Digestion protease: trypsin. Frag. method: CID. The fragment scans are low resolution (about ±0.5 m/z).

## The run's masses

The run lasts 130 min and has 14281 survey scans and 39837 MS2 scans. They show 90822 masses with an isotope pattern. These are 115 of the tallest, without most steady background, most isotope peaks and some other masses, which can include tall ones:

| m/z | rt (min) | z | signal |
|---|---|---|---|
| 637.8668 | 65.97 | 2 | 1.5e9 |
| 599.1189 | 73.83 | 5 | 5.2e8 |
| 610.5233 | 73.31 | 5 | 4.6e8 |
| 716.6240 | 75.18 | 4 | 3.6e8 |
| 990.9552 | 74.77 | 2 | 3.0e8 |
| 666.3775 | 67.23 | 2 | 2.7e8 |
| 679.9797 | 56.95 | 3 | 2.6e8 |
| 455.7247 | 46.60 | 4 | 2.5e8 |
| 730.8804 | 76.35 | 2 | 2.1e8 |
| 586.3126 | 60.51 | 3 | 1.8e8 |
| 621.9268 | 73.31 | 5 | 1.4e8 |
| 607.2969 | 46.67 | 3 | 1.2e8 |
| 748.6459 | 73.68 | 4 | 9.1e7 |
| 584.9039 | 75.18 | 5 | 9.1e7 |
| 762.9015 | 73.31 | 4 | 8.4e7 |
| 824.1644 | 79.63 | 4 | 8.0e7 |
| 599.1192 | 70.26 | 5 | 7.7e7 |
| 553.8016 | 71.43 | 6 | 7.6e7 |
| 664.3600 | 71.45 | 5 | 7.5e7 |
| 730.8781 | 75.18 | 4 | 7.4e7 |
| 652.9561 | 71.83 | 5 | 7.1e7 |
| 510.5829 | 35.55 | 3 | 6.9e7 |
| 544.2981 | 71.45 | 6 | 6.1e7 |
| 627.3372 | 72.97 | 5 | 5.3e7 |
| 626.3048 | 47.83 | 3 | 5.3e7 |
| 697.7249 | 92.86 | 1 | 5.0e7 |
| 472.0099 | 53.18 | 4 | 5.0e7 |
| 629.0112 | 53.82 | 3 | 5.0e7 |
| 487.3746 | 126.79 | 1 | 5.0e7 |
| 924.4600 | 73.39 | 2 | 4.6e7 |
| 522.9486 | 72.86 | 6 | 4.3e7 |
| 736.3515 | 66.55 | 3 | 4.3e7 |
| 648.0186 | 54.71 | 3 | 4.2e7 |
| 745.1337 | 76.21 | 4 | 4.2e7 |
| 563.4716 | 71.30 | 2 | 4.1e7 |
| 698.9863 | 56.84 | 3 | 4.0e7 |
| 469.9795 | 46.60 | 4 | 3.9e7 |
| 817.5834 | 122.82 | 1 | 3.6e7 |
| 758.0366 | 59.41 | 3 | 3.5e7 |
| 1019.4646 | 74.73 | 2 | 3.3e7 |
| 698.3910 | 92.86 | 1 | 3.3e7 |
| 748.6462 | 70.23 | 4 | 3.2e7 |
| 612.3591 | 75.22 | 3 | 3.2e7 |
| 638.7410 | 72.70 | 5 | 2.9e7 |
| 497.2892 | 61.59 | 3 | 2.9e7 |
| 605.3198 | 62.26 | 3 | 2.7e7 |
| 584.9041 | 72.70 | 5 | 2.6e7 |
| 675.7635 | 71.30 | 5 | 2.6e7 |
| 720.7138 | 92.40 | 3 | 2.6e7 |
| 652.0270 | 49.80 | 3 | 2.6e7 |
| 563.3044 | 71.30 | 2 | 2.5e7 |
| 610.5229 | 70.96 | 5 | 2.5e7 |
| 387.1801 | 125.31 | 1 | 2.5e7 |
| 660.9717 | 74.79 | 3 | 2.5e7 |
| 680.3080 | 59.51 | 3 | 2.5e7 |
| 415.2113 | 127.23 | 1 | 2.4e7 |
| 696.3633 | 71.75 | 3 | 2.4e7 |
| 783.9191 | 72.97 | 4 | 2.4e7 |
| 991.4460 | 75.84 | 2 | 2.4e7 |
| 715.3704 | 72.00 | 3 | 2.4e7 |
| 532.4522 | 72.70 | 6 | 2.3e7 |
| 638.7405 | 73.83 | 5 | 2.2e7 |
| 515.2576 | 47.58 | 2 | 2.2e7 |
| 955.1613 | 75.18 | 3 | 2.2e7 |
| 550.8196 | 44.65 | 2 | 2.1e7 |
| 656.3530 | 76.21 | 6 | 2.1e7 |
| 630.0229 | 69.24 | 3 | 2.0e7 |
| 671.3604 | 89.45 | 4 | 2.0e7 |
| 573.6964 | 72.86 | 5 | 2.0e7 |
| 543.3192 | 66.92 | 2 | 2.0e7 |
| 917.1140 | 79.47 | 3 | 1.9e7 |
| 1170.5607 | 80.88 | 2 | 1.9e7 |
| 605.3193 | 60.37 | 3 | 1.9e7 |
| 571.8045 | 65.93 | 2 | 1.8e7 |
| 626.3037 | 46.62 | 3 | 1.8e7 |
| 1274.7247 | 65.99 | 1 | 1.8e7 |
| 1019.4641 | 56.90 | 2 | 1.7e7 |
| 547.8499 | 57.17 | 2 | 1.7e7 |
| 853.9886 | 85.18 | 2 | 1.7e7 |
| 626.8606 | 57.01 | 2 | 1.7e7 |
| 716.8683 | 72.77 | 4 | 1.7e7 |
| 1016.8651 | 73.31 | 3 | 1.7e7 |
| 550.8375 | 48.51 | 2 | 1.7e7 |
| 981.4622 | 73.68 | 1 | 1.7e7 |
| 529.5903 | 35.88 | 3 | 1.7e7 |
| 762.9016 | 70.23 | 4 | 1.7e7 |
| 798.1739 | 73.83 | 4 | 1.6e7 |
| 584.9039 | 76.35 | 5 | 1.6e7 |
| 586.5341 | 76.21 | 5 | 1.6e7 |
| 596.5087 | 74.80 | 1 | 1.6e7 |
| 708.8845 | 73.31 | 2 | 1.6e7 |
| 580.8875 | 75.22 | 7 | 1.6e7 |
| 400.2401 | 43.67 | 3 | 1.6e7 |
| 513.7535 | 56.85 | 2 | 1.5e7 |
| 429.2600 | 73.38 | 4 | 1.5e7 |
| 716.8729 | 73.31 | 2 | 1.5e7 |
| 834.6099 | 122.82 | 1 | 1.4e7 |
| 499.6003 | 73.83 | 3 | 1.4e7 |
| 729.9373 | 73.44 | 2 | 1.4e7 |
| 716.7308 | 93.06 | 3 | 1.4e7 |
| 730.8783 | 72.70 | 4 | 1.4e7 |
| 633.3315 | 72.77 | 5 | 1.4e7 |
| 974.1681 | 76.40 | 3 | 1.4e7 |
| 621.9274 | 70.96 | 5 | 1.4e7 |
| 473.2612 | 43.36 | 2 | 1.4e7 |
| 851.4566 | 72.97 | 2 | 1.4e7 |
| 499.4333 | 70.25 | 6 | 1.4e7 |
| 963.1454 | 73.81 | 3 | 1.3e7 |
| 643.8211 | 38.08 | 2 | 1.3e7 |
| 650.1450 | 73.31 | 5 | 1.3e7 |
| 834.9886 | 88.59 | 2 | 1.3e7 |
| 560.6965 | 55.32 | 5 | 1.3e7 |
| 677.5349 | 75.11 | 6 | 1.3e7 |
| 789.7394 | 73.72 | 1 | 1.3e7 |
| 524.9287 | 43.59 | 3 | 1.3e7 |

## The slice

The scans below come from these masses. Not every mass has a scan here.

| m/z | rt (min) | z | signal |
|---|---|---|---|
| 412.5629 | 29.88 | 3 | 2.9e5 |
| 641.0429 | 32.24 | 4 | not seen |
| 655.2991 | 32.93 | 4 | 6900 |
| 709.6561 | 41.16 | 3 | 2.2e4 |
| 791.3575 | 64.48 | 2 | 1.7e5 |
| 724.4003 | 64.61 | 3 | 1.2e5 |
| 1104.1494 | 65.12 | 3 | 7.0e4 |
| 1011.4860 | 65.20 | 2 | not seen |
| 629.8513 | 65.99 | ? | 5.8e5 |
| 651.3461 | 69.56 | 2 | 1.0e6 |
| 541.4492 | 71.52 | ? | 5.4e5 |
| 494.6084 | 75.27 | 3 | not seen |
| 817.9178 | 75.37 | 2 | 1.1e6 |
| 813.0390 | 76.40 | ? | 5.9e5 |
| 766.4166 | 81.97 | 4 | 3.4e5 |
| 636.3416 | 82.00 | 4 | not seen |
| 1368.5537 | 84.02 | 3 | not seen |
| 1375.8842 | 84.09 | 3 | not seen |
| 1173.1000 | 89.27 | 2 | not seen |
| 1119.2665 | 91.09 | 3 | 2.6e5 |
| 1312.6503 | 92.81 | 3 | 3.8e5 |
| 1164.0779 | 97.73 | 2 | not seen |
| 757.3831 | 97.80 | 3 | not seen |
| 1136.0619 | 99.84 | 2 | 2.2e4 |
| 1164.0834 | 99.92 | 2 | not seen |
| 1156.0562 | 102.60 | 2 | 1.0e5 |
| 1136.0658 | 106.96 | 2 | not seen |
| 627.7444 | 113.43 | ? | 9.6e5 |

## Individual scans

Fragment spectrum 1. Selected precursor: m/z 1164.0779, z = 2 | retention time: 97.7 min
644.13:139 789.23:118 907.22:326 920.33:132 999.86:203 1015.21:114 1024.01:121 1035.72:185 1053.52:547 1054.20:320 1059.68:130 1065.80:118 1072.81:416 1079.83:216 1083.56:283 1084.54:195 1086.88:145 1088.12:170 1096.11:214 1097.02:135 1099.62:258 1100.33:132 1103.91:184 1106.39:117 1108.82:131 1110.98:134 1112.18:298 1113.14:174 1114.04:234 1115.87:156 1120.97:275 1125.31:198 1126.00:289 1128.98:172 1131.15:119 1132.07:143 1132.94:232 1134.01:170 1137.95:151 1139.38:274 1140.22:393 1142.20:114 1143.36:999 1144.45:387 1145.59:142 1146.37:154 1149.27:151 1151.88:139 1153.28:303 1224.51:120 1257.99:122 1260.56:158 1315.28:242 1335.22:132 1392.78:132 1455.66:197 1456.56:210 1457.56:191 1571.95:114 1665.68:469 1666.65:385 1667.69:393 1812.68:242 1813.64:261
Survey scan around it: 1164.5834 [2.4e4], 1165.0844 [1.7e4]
Suggested sequence: not identified

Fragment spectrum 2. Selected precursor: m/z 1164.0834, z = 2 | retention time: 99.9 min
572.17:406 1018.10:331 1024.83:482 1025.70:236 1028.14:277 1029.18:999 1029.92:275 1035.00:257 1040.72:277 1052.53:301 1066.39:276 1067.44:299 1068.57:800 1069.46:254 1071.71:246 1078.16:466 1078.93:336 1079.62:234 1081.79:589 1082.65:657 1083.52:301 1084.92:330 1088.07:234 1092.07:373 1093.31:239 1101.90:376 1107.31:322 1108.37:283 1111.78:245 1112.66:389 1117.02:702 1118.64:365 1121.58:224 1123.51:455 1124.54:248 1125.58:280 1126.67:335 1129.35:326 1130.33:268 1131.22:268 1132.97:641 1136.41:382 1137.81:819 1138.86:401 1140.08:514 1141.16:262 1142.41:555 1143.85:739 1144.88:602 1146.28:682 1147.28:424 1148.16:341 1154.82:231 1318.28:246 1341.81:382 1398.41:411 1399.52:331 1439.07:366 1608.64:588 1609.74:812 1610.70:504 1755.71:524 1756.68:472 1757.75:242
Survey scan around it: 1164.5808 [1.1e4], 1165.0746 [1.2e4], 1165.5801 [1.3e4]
Suggested sequence: (cam)-NSTIVFPLPVDMLQGIMGSNH (25%) / NAEGEATELITETFTSKSAISK (20%)
Fragment annotation for the first candidate: 572.17 [b5], 1035.00 [y19^2+], 1125.58 [b10], 1154.82 [prec-18^2+], 1398.41 [y13], 1399.52 [y13 isotope], 1608.64 [y15], 1755.71 [y16], 1756.68 [y16 isotope]

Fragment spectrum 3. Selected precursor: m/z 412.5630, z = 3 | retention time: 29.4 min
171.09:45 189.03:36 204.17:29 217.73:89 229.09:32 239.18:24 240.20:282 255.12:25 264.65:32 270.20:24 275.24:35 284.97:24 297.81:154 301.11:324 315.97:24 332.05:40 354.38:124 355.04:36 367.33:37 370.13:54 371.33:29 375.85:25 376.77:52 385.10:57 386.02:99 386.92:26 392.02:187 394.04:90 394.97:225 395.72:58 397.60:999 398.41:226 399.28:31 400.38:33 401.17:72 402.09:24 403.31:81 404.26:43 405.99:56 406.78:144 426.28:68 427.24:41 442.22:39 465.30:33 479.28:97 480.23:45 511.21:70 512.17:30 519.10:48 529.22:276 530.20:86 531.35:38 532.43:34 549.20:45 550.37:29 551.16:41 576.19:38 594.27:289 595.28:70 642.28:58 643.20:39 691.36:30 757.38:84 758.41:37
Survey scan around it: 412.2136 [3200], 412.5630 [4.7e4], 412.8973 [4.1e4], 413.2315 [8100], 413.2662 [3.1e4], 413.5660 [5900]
Suggested sequence: RIDGSLDFK(cam)K (55%) / RIDGSLDFKK(cam) (15%)
Fragment annotation for the first candidate: 240.20 [y3^2+], 270.20 [b2], 297.81 [y4^2+], 354.38 [y5^2+], 385.10 [b3], 397.60 [y6^2+], 406.78 [prec-18^3+], 426.28 [y7^2+], 442.22 [b4], 479.28 [y3], 529.22 [b5], 530.20 [b5 isotope], 594.27 [y4], 595.28 [y4 isotope], 642.28 [b6], 757.38 [b7], 758.41 [b7 isotope]

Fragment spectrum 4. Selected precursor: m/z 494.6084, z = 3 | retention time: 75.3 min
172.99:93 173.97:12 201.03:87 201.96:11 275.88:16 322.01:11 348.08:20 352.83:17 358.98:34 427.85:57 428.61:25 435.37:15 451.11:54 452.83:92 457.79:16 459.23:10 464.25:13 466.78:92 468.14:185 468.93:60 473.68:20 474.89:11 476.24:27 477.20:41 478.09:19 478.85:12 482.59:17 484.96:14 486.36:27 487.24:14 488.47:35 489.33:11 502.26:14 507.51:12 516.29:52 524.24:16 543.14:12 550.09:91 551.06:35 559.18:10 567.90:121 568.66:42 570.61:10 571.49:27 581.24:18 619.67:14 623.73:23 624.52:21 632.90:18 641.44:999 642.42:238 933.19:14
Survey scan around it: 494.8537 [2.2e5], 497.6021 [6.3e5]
Suggested sequence: SLFSLRDIVEFR (99%)
Fragment annotation: 172.99 [a2], 201.03 [b2], 427.85 [y10^3+], 451.11 [y3], 466.78 [b8^2+], 468.14 [y7^2+], 516.29 [b9^2+], 550.09 [y4], 551.06 [y4 isotope], 567.90 [y9^2+], 641.44 [y10^2+]

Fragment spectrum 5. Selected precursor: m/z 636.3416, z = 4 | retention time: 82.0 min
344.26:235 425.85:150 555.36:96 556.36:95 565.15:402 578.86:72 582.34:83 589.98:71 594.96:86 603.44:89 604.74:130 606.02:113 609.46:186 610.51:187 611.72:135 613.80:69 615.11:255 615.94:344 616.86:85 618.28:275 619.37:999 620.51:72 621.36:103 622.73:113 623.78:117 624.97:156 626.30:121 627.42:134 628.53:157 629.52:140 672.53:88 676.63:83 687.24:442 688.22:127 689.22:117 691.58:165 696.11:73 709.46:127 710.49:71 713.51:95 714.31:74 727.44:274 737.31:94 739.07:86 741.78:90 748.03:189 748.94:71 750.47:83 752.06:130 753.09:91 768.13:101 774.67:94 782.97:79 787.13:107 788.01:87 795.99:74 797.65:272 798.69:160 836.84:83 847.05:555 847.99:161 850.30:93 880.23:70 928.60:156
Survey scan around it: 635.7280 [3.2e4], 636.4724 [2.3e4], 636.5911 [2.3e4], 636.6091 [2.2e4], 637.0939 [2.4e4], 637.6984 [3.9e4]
Suggested sequence: VNADEVGGEALGRLLVVYPWTQR (98%)
Fragment annotation: 687.24 [y5], 688.22 [y5 isotope], 691.58 [b14^2+], 748.03 [b15^2+], 797.65 [b16^2+], 847.05 [b17^2+], 850.30 [y6], 928.60 [b18^2+]

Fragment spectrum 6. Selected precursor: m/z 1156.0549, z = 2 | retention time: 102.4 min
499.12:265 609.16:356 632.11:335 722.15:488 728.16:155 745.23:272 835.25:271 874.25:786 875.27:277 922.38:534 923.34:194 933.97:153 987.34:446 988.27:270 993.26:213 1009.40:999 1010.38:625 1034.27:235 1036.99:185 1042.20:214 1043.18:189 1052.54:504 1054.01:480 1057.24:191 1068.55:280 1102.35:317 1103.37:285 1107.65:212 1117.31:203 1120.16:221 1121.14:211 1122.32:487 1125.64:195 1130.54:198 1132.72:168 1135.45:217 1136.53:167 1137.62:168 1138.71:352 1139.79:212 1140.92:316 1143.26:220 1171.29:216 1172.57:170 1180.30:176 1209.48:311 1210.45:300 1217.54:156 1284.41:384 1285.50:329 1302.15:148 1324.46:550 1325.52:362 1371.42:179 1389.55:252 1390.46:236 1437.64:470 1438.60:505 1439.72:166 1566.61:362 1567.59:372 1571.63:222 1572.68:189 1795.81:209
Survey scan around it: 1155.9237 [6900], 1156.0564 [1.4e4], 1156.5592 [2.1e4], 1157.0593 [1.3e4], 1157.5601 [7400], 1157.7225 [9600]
Suggested sequence: (cam)-VC(cam)SIDLEIDSLSSLLDDMTK (40%) / VC(cam)SID(cam)LEIDSLSSLLDDMTK (15%)
Fragment annotation for the first candidate: 499.12 [b4-18], 609.16 [y5], 632.11 [b5], 722.15 [y6], 728.16 [b6-17], 745.23 [b6], 835.25 [y7], 874.25 [b7], 875.27 [b7 isotope], 922.38 [y8], 923.34 [y8 isotope], 987.34 [b8], 988.27 [b8 isotope], 1009.40 [y9], 1010.38 [y9 isotope], 1102.35 [b9], 1122.32 [y10], 1209.48 [y11], 1324.46 [y12], 1325.52 [y12 isotope], 1371.42 [b12-18], 1389.55 [b12], 1390.46 [b12 isotope], 1437.64 [y13], 1438.60 [y13 isotope], 1566.61 [y14], 1567.59 [y14 isotope], 1571.63 [b14-18], 1572.68 [b14-18 isotope]

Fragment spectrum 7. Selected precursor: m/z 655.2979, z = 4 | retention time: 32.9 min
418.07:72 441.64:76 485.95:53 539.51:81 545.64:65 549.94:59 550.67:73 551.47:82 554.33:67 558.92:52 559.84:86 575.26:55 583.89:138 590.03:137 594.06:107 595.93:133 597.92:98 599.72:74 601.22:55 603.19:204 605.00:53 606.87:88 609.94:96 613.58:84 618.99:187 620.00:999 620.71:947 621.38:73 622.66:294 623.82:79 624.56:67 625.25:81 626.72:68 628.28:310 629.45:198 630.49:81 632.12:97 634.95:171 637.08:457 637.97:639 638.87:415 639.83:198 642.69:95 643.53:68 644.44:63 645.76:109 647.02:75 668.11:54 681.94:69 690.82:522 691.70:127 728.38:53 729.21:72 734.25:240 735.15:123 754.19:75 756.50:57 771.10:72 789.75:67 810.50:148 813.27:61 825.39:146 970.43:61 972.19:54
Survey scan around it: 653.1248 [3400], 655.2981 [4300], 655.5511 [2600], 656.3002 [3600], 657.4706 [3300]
Suggested sequence: (cam)-AVGRLEAVSHTSDMHC(cam)GYGDSPSK (40%) / AVGRLEAVSH(cam)TSDMHC(cam)GYGDSPSK (15%)
Fragment annotation for the first candidate: 539.51 [b10^2+], 590.03 [b11^2+ or y6], 620.00 [y11^2+], 690.82 [b13^2+], 756.50 [b14^2+], 810.50 [y8], 970.43 [y9]

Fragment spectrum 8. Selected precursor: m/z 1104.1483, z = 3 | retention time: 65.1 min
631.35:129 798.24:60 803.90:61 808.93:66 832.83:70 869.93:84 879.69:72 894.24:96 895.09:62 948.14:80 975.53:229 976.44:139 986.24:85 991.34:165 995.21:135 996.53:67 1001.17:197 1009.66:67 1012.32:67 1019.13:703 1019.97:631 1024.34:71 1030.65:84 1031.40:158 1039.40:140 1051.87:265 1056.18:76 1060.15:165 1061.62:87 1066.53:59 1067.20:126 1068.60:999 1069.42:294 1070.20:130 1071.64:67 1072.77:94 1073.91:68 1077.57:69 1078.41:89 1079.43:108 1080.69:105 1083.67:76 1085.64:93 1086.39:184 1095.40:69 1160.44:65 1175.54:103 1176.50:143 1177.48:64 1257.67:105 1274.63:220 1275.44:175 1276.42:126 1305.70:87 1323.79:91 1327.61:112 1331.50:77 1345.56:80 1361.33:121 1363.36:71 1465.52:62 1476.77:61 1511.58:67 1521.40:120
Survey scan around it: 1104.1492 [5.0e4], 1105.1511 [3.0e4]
Suggested sequence: (cam)-GVNSC(cam)QQC(cam)LAVSPVC(cam)AWC(cam)SDETLSQGSPR (35%)
Fragment annotation: 631.35 [y6], 975.53 [y17^2+], 991.34 [b8], 1019.13 [y18^2+], 1068.60 [y19^2+], 1086.39 [b9-18], 1175.54 [b10], 1176.50 [y11], 1177.48 [y11 isotope], 1274.63 [b11], 1275.44 [b11 isotope], 1331.50 [b23-18^2+], 1476.77 [b26^2+]

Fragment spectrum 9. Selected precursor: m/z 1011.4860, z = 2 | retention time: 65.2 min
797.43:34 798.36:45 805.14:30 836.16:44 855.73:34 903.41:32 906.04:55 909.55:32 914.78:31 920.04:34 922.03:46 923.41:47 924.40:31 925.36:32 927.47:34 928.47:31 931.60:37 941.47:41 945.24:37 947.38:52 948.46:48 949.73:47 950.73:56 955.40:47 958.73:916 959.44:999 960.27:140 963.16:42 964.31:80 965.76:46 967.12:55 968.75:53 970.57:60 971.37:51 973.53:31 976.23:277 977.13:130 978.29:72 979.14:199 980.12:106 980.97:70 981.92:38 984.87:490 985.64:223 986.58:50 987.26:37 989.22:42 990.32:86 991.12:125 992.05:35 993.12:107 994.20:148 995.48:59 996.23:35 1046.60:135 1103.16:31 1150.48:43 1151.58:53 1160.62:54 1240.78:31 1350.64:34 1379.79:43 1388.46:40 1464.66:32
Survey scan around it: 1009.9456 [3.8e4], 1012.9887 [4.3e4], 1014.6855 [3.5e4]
Suggested sequence: ISGADIN(deam)SIC(cam)QESGMLAVR (35%)
Fragment annotation: 990.32 [y9], 1150.48 [y10], 1160.62 [b11], 1350.64 [y12]

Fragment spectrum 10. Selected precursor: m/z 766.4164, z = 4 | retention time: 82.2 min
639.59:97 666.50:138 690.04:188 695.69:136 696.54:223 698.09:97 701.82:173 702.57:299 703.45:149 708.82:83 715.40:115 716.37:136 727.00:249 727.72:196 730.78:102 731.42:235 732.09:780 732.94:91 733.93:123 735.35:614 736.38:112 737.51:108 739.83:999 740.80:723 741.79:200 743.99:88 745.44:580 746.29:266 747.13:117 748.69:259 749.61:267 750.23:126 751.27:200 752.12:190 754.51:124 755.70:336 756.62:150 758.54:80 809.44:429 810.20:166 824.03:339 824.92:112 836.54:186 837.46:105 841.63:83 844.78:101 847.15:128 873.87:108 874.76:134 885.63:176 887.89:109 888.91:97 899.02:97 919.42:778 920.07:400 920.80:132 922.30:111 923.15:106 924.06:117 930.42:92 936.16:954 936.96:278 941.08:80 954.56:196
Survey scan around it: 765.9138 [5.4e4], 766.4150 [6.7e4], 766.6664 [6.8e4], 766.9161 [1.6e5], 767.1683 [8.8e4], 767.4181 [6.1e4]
Suggested sequence: unassigned

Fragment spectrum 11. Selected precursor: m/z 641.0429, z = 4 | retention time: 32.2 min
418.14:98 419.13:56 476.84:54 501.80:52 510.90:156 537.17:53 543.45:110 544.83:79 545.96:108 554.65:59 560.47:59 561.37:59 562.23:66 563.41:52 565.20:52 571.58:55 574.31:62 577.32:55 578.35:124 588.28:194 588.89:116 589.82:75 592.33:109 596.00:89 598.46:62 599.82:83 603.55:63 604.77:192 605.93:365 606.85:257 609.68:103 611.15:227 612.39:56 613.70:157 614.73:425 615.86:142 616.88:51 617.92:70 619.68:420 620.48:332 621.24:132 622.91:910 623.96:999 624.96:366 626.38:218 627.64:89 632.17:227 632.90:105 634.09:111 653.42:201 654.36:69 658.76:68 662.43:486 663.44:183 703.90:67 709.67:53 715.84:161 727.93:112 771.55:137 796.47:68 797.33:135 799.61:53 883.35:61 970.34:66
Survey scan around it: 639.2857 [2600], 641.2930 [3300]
Suggested sequence: AVGRLEAVSHTSDMHC(cam)GYGDSPSK (99%)
Fragment annotation: 418.14 [y4], 510.90 [b10^2+], 596.00 [b12-18^2+], 604.77 [b12^2+], 619.68 [y11^2+], 626.38 [b6], 653.42 [b13-18^2+], 662.43 [b13^2+], 727.93 [b14^2+], 771.55 [y14^2+], 970.34 [y9]

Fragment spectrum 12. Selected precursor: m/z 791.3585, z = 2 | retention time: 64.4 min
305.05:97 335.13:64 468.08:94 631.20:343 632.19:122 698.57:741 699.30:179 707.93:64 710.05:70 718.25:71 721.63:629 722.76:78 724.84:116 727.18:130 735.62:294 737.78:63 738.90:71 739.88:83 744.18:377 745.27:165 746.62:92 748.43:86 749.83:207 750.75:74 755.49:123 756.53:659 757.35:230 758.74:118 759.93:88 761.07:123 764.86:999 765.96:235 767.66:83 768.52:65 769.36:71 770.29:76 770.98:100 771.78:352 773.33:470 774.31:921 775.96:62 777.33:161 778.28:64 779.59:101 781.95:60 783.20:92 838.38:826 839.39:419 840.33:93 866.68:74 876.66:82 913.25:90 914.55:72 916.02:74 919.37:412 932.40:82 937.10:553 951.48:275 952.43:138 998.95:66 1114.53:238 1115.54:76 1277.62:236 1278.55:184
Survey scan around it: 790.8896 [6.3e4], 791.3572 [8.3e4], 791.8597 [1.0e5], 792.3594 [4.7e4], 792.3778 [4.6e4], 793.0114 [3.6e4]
Suggested sequence: (cam)-SC(cam)YYLPC(cam)FVTSK (35%)
Fragment annotation: 305.05 [b2], 335.13 [y3], 468.08 [b3], 631.20 [b4], 632.19 [b4 isotope], 744.18 [b5], 745.27 [b5 isotope], 838.38 [y7], 839.39 [y7 isotope], 951.48 [y8], 952.43 [y8 isotope], 1114.53 [y9], 1115.54 [y9 isotope], 1277.62 [y10], 1278.55 [y10 isotope]

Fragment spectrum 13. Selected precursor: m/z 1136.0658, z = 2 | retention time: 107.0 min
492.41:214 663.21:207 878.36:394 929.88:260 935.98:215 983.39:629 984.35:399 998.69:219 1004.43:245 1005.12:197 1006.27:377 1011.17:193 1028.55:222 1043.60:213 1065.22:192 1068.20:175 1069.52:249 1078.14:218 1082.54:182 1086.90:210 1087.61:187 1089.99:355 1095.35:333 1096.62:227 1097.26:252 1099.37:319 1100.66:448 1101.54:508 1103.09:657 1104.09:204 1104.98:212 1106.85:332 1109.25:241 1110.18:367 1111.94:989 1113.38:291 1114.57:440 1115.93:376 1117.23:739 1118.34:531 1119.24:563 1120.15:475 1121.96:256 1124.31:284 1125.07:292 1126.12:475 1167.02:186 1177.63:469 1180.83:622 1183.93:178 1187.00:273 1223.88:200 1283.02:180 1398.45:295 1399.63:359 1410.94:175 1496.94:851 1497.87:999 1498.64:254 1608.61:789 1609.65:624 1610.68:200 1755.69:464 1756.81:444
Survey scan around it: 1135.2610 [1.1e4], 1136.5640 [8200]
Suggested sequence: unassigned

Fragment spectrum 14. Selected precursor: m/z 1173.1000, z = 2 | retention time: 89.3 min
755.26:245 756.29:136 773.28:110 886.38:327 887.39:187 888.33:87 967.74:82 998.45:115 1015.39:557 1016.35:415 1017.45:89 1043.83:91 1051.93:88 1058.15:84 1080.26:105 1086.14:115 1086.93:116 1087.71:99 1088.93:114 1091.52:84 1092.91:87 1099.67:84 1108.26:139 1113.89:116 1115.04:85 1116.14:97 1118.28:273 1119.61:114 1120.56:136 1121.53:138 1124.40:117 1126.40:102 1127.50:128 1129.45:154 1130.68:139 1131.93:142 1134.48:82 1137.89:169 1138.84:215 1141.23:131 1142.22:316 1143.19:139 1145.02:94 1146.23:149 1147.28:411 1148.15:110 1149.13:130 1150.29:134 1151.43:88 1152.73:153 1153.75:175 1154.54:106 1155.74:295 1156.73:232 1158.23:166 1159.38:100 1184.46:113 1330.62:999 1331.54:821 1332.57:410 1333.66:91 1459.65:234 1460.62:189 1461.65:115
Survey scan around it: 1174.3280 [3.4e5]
Suggested sequence: (cam)-LLC(cam)ESLLEPGC(cam)QLESLWIK (40%)
Fragment annotation: 755.26 [b6-18], 756.29 [b6-18 isotope], 773.28 [b6], 886.38 [b7], 887.39 [b7 isotope], 998.45 [y8-18 or b8-17], 1015.39 [b8], 1016.35 [b8 isotope], 1330.62 [y11], 1331.54 [y11 isotope], 1459.65 [y12], 1460.62 [y12 isotope]

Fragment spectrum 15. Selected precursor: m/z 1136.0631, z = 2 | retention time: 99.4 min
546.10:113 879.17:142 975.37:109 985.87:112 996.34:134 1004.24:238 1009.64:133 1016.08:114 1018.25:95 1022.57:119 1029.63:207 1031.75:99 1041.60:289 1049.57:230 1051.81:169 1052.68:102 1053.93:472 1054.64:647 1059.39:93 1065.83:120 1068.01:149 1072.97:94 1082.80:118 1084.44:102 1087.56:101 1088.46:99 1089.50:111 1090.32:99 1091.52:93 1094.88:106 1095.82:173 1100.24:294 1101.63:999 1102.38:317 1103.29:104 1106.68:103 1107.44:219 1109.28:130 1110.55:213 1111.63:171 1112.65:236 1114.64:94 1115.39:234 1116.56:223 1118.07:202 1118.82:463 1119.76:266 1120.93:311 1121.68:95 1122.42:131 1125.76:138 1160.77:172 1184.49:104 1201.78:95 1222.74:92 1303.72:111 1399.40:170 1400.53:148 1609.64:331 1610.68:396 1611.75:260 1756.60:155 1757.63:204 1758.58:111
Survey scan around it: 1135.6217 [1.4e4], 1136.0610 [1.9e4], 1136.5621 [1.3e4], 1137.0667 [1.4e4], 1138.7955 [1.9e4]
Suggested sequence: NKAAEATEGPTSEPSSSGPGRLK (25%) / NSTIVFPLPVDMLQGIMGSN(deam)H (10%)
Fragment annotation for the first candidate: 1114.64 [y11], 1201.78 [y12], 1757.63 [y18], 1758.58 [y18 isotope]

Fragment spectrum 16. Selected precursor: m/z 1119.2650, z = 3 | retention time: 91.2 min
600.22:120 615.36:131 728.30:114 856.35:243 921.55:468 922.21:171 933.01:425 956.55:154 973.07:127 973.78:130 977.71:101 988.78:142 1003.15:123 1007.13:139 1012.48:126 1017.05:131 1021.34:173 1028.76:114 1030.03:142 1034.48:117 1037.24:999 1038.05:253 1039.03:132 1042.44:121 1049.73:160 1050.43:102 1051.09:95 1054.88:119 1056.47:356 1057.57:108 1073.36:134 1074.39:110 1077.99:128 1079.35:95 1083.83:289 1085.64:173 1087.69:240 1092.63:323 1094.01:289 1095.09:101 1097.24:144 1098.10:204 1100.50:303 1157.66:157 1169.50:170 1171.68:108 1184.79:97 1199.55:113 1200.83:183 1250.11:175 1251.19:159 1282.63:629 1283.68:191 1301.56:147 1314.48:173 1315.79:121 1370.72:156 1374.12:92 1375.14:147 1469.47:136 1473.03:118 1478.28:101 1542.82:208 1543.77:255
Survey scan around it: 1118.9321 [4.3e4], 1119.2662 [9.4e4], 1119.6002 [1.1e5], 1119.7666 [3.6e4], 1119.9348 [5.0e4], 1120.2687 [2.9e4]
Suggested sequence: LRVELLSASSLLPLDSN(deam)GSSDPFVQLTLEPR as its M+1 isotope (85%)
Fragment annotation: 600.22 [y10^2+], 615.36 [y5], 728.30 [y6], 856.35 [y7], 977.71 [b19^2+], 1037.24 [y19^2+], 1056.47 [b10], 1057.57 [b10 isotope], 1169.50 [b11], 1199.55 [y10], 1200.83 [b23^2+], 1250.11 [b24^2+], 1282.63 [b12], 1283.68 [b12 isotope], 1314.48 [y11 or b25^2+], 1370.72 [b26^2+]

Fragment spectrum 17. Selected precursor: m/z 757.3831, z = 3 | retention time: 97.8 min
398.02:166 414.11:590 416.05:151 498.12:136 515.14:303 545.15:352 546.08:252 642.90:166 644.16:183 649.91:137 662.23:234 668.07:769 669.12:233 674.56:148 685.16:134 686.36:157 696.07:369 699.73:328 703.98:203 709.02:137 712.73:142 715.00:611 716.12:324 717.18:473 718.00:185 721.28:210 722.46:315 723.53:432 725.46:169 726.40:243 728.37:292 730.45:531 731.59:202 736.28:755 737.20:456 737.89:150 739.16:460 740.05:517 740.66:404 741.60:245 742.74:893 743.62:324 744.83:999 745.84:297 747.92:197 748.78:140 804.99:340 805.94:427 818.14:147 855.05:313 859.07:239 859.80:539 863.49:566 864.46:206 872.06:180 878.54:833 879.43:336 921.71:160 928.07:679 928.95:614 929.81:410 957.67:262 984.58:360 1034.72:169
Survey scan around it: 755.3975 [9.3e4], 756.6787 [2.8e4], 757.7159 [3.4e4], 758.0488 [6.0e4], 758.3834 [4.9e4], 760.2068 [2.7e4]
Suggested sequence: NSTIVFPLPVDMLQGIMGSNH (90%)
Fragment annotation: 414.11 [y4], 416.05 [b4], 498.12 [b5-17], 515.14 [b5], 545.15 [y5], 662.23 [b6], 699.73 [y13^2+], 804.99 [y15^2+], 863.49 [b16^2+], 878.54 [y16^2+], 928.07 [y17^2+], 957.67 [b18^2+], 984.58 [y18^2+]

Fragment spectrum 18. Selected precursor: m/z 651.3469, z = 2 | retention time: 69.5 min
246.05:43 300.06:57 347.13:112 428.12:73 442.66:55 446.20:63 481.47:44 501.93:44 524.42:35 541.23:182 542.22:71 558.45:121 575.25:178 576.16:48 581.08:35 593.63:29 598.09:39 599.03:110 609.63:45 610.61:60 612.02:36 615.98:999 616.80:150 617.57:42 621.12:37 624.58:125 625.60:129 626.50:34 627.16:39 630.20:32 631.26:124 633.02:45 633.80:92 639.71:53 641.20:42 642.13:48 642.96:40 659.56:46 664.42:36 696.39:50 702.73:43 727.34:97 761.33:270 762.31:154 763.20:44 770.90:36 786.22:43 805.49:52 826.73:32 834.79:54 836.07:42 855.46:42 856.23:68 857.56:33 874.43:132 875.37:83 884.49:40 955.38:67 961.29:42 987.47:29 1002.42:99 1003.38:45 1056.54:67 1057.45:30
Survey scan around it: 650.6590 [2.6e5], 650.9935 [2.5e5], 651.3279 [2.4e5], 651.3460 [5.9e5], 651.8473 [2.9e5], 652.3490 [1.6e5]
Suggested sequence: DALQLWEVTAR (99%)
Fragment annotation: 246.05 [y2], 300.06 [b3], 347.13 [y3], 428.12 [b4], 446.20 [y4], 541.23 [b5], 542.22 [b5 isotope], 558.45 [y9^2+], 575.25 [y5], 576.16 [y5 isotope], 727.34 [b6], 761.33 [y6], 762.31 [y6 isotope], 874.43 [y7], 875.37 [y7 isotope], 955.38 [b8], 1002.42 [y8], 1003.38 [y8 isotope], 1056.54 [b9], 1057.45 [b9 isotope]

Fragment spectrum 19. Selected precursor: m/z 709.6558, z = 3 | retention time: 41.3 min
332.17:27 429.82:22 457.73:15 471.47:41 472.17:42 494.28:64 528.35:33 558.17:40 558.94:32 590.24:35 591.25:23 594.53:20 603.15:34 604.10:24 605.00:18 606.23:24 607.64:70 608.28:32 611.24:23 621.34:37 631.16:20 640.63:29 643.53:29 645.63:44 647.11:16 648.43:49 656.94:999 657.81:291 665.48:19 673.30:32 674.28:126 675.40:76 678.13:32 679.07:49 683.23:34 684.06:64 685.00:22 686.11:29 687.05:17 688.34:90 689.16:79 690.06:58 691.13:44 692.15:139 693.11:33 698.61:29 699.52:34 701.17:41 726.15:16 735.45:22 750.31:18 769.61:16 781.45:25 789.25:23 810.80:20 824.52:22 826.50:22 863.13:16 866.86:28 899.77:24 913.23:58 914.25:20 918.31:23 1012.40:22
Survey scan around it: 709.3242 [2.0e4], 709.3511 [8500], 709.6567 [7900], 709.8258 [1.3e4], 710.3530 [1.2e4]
Suggested sequence: RFVFH(cam)NEQVYC(cam)PDC(cam)AK (60%) / (cam)-RFVFHNEQVYC(cam)PDC(cam)AK (5%)
Fragment annotation for the first candidate: 590.24 [y5], 692.15 [y11^2+], 913.23 [y7], 914.25 [y7 isotope], 1012.40 [y8]

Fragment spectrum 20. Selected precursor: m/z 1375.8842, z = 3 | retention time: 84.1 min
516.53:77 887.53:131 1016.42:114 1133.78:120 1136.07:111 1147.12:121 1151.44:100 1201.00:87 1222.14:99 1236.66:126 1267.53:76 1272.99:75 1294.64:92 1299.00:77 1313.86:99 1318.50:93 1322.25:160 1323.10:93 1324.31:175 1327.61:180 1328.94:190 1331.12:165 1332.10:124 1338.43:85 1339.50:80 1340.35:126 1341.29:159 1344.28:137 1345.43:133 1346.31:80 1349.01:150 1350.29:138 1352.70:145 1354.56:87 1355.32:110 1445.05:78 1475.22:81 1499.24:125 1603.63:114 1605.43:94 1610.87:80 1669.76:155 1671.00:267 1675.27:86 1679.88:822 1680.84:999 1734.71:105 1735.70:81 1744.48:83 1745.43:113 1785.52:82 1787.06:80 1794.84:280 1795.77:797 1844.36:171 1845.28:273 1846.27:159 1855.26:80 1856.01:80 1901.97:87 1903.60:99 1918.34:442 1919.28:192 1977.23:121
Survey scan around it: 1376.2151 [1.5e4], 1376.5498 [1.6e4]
Suggested sequence: YQFVTEPEDEEDEEDEEEEEDDEDLEELEVLER with a sodium ion in place of a proton (+21.982 Da) (unlocalised) (40%)
Fragment annotation: 516.53 [y4], 887.53 [y7], 1016.42 [y8], 1136.07 [y18^2+], 1445.05 [y23^2+], 1499.24 [b24^2+], 1603.63 [y13], 1679.88 [y27^2+], 1744.48 [y28^2+], 1794.84 [y29^2+], 1844.36 [y30^2+], 1855.26 [b30^2+]

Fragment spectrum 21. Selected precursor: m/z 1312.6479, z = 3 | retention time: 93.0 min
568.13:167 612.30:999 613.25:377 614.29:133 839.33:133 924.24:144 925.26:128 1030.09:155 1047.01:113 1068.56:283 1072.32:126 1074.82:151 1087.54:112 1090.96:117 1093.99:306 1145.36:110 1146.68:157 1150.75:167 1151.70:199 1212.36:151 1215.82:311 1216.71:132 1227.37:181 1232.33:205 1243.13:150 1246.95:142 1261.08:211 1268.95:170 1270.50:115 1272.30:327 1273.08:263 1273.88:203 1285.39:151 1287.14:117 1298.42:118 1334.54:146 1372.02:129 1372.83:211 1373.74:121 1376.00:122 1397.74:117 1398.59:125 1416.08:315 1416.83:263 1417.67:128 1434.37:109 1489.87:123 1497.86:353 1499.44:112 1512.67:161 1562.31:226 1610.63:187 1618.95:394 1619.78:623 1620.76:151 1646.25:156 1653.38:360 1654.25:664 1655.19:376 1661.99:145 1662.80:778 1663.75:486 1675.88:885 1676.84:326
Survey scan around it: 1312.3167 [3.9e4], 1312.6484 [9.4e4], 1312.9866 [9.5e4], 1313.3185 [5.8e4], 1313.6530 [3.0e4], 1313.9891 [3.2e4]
Suggested sequence: ENENVINEYSSILEDQ(deam)RLYIDETVNDNIPLNLR (80%)
Fragment annotation: 612.30 [y5], 613.25 [y5 isotope], 839.33 [y7], 1068.56 [y9], 1074.82 [b18^2+], 1087.54 [b9-18], 1093.99 [y18^2+], 1150.75 [y29^3+ or y10-17], 1151.70 [y19^2+], 1215.82 [y20^2+], 1261.08 [b21-18^2+], 1270.50 [b21^2+], 1334.54 [b22^2+], 1372.83 [y23^2+], 1397.74 [y12], 1398.59 [y12 isotope], 1416.08 [y24^2+], 1497.86 [y25^2+], 1512.67 [y13], 1562.31 [y26^2+], 1619.78 [y27^2+], 1662.80 [b28^2+], 1675.88 [y28^2+]

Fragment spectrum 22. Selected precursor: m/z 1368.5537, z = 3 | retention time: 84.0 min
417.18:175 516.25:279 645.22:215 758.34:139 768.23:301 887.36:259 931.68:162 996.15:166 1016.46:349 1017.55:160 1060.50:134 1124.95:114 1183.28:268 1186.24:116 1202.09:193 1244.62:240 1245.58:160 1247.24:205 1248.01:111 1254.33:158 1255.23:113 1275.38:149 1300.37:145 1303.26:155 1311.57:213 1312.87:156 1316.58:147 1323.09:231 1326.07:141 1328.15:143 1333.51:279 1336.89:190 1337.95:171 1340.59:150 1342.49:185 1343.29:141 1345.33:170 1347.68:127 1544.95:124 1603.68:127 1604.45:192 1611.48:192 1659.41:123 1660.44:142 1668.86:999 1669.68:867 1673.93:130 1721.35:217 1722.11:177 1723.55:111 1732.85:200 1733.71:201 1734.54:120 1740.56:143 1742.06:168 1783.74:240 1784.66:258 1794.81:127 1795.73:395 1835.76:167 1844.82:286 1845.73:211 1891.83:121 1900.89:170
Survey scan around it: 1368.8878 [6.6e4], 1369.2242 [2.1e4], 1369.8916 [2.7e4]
Suggested sequence: YQFVTEPEDEEDEEDEEEEEDDEDLEELEVLER (99%)
Fragment annotation: 417.18 [y3], 516.25 [y4], 645.22 [y5], 758.34 [y6], 768.23 [b6], 887.36 [y7], 996.15 [y16^2+], 1016.46 [y8], 1017.55 [y8 isotope], 1060.50 [y17^2+], 1124.95 [y18^2+], 1186.24 [b19^2+], 1244.62 [y10], 1245.58 [y10 isotope], 1247.24 [y20^2+], 1311.57 [y21^2+], 1544.95 [b25^2+], 1603.68 [y13], 1611.48 [b13], 1668.86 [y27^2+], 1723.55 [b14-17], 1740.56 [b14], 1783.74 [y29^2+], 1794.81 [b29^2+], 1891.83 [b31-18^2+], 1900.89 [b31^2+]

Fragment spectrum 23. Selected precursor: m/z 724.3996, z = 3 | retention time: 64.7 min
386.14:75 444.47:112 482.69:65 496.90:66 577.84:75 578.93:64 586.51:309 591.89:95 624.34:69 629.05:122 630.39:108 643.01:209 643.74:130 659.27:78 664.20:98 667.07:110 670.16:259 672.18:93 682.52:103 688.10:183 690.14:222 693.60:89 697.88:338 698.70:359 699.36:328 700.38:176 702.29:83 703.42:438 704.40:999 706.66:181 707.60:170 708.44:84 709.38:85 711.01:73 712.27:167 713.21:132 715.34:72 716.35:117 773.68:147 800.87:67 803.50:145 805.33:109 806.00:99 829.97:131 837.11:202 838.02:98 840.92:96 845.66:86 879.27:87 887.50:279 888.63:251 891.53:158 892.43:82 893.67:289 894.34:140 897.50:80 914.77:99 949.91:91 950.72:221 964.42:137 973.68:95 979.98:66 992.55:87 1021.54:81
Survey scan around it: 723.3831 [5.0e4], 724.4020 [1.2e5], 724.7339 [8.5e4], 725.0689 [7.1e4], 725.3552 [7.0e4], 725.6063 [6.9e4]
Suggested sequence: (cam)-TNLLQVC(cam)ERIPTISTQLK (35%)
Fragment annotation: 386.14 [b3], 482.69 [y12^3+], 586.51 [b9^2+], 643.01 [b10^2+], 709.38 [b6-17], 837.11 [y14^2+], 887.50 [y8], 893.67 [y15^2+]

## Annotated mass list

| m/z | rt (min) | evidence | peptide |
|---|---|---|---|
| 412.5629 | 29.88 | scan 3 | RIDGSLDFK(cam)K (uncertain) |
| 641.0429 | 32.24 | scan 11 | AVGRLEAVSHTSDMHC(cam)GYGDSPSK |
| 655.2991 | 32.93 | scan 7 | (cam)-AVGRLEAVSHTSDMHC(cam)GYGDSPSK (only a guess) |
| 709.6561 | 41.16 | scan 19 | RFVFH(cam)NEQVYC(cam)PDC(cam)AK (uncertain) |
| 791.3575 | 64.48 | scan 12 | (cam)-SC(cam)YYLPC(cam)FVTSK (only a guess) |
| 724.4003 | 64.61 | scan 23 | (cam)-TNLLQVC(cam)ERIPTISTQLK (only a guess) |
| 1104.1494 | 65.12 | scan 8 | (cam)-GVNSC(cam)QQC(cam)LAVSPVC(cam)AWC(cam)SDETLSQGSPR (only a guess) |
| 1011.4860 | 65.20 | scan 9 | ISGADIN(deam)SIC(cam)QESGMLAVR (only a guess) |
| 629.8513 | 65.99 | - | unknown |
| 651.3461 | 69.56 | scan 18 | DALQLWEVTAR |
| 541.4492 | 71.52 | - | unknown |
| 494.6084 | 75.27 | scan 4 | SLFSLRDIVEFR |
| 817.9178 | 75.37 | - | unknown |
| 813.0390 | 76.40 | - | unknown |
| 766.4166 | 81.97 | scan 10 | unknown |
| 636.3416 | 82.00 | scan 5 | VNADEVGGEALGRLLVVYPWTQR |
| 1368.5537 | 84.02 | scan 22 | YQFVTEPEDEEDEEDEEEEEDDEDLEELEVLER |
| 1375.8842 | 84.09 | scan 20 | YQFVTEPEDEEDEEDEEEEEDDEDLEELEVLER and a sodium ion in place of a proton (+21.982 Da), position not fixed by the fragments (only a guess) |
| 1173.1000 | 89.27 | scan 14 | (cam)-LLC(cam)ESLLEPGC(cam)QLESLWIK (only a guess) |
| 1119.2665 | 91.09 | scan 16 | LRVELLSASSLLPLDSN(deam)GSSDPFVQLTLEPR as its M+1 isotope |
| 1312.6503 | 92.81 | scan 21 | ENENVINEYSSILEDQ(deam)RLYIDETVNDNIPLNLR (uncertain) |
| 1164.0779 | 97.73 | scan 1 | unknown |
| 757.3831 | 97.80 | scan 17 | NSTIVFPLPVDMLQGIMGSNH |
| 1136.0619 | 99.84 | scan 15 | NKAAEATEGPTSEPSSSGPGRLK (only a guess) |
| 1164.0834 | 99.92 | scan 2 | (cam)-NSTIVFPLPVDMLQGIMGSNH (only a guess) |
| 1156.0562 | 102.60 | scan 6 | (cam)-VC(cam)SIDLEIDSLSSLLDDMTK (only a guess) |
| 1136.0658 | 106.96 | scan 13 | unknown |
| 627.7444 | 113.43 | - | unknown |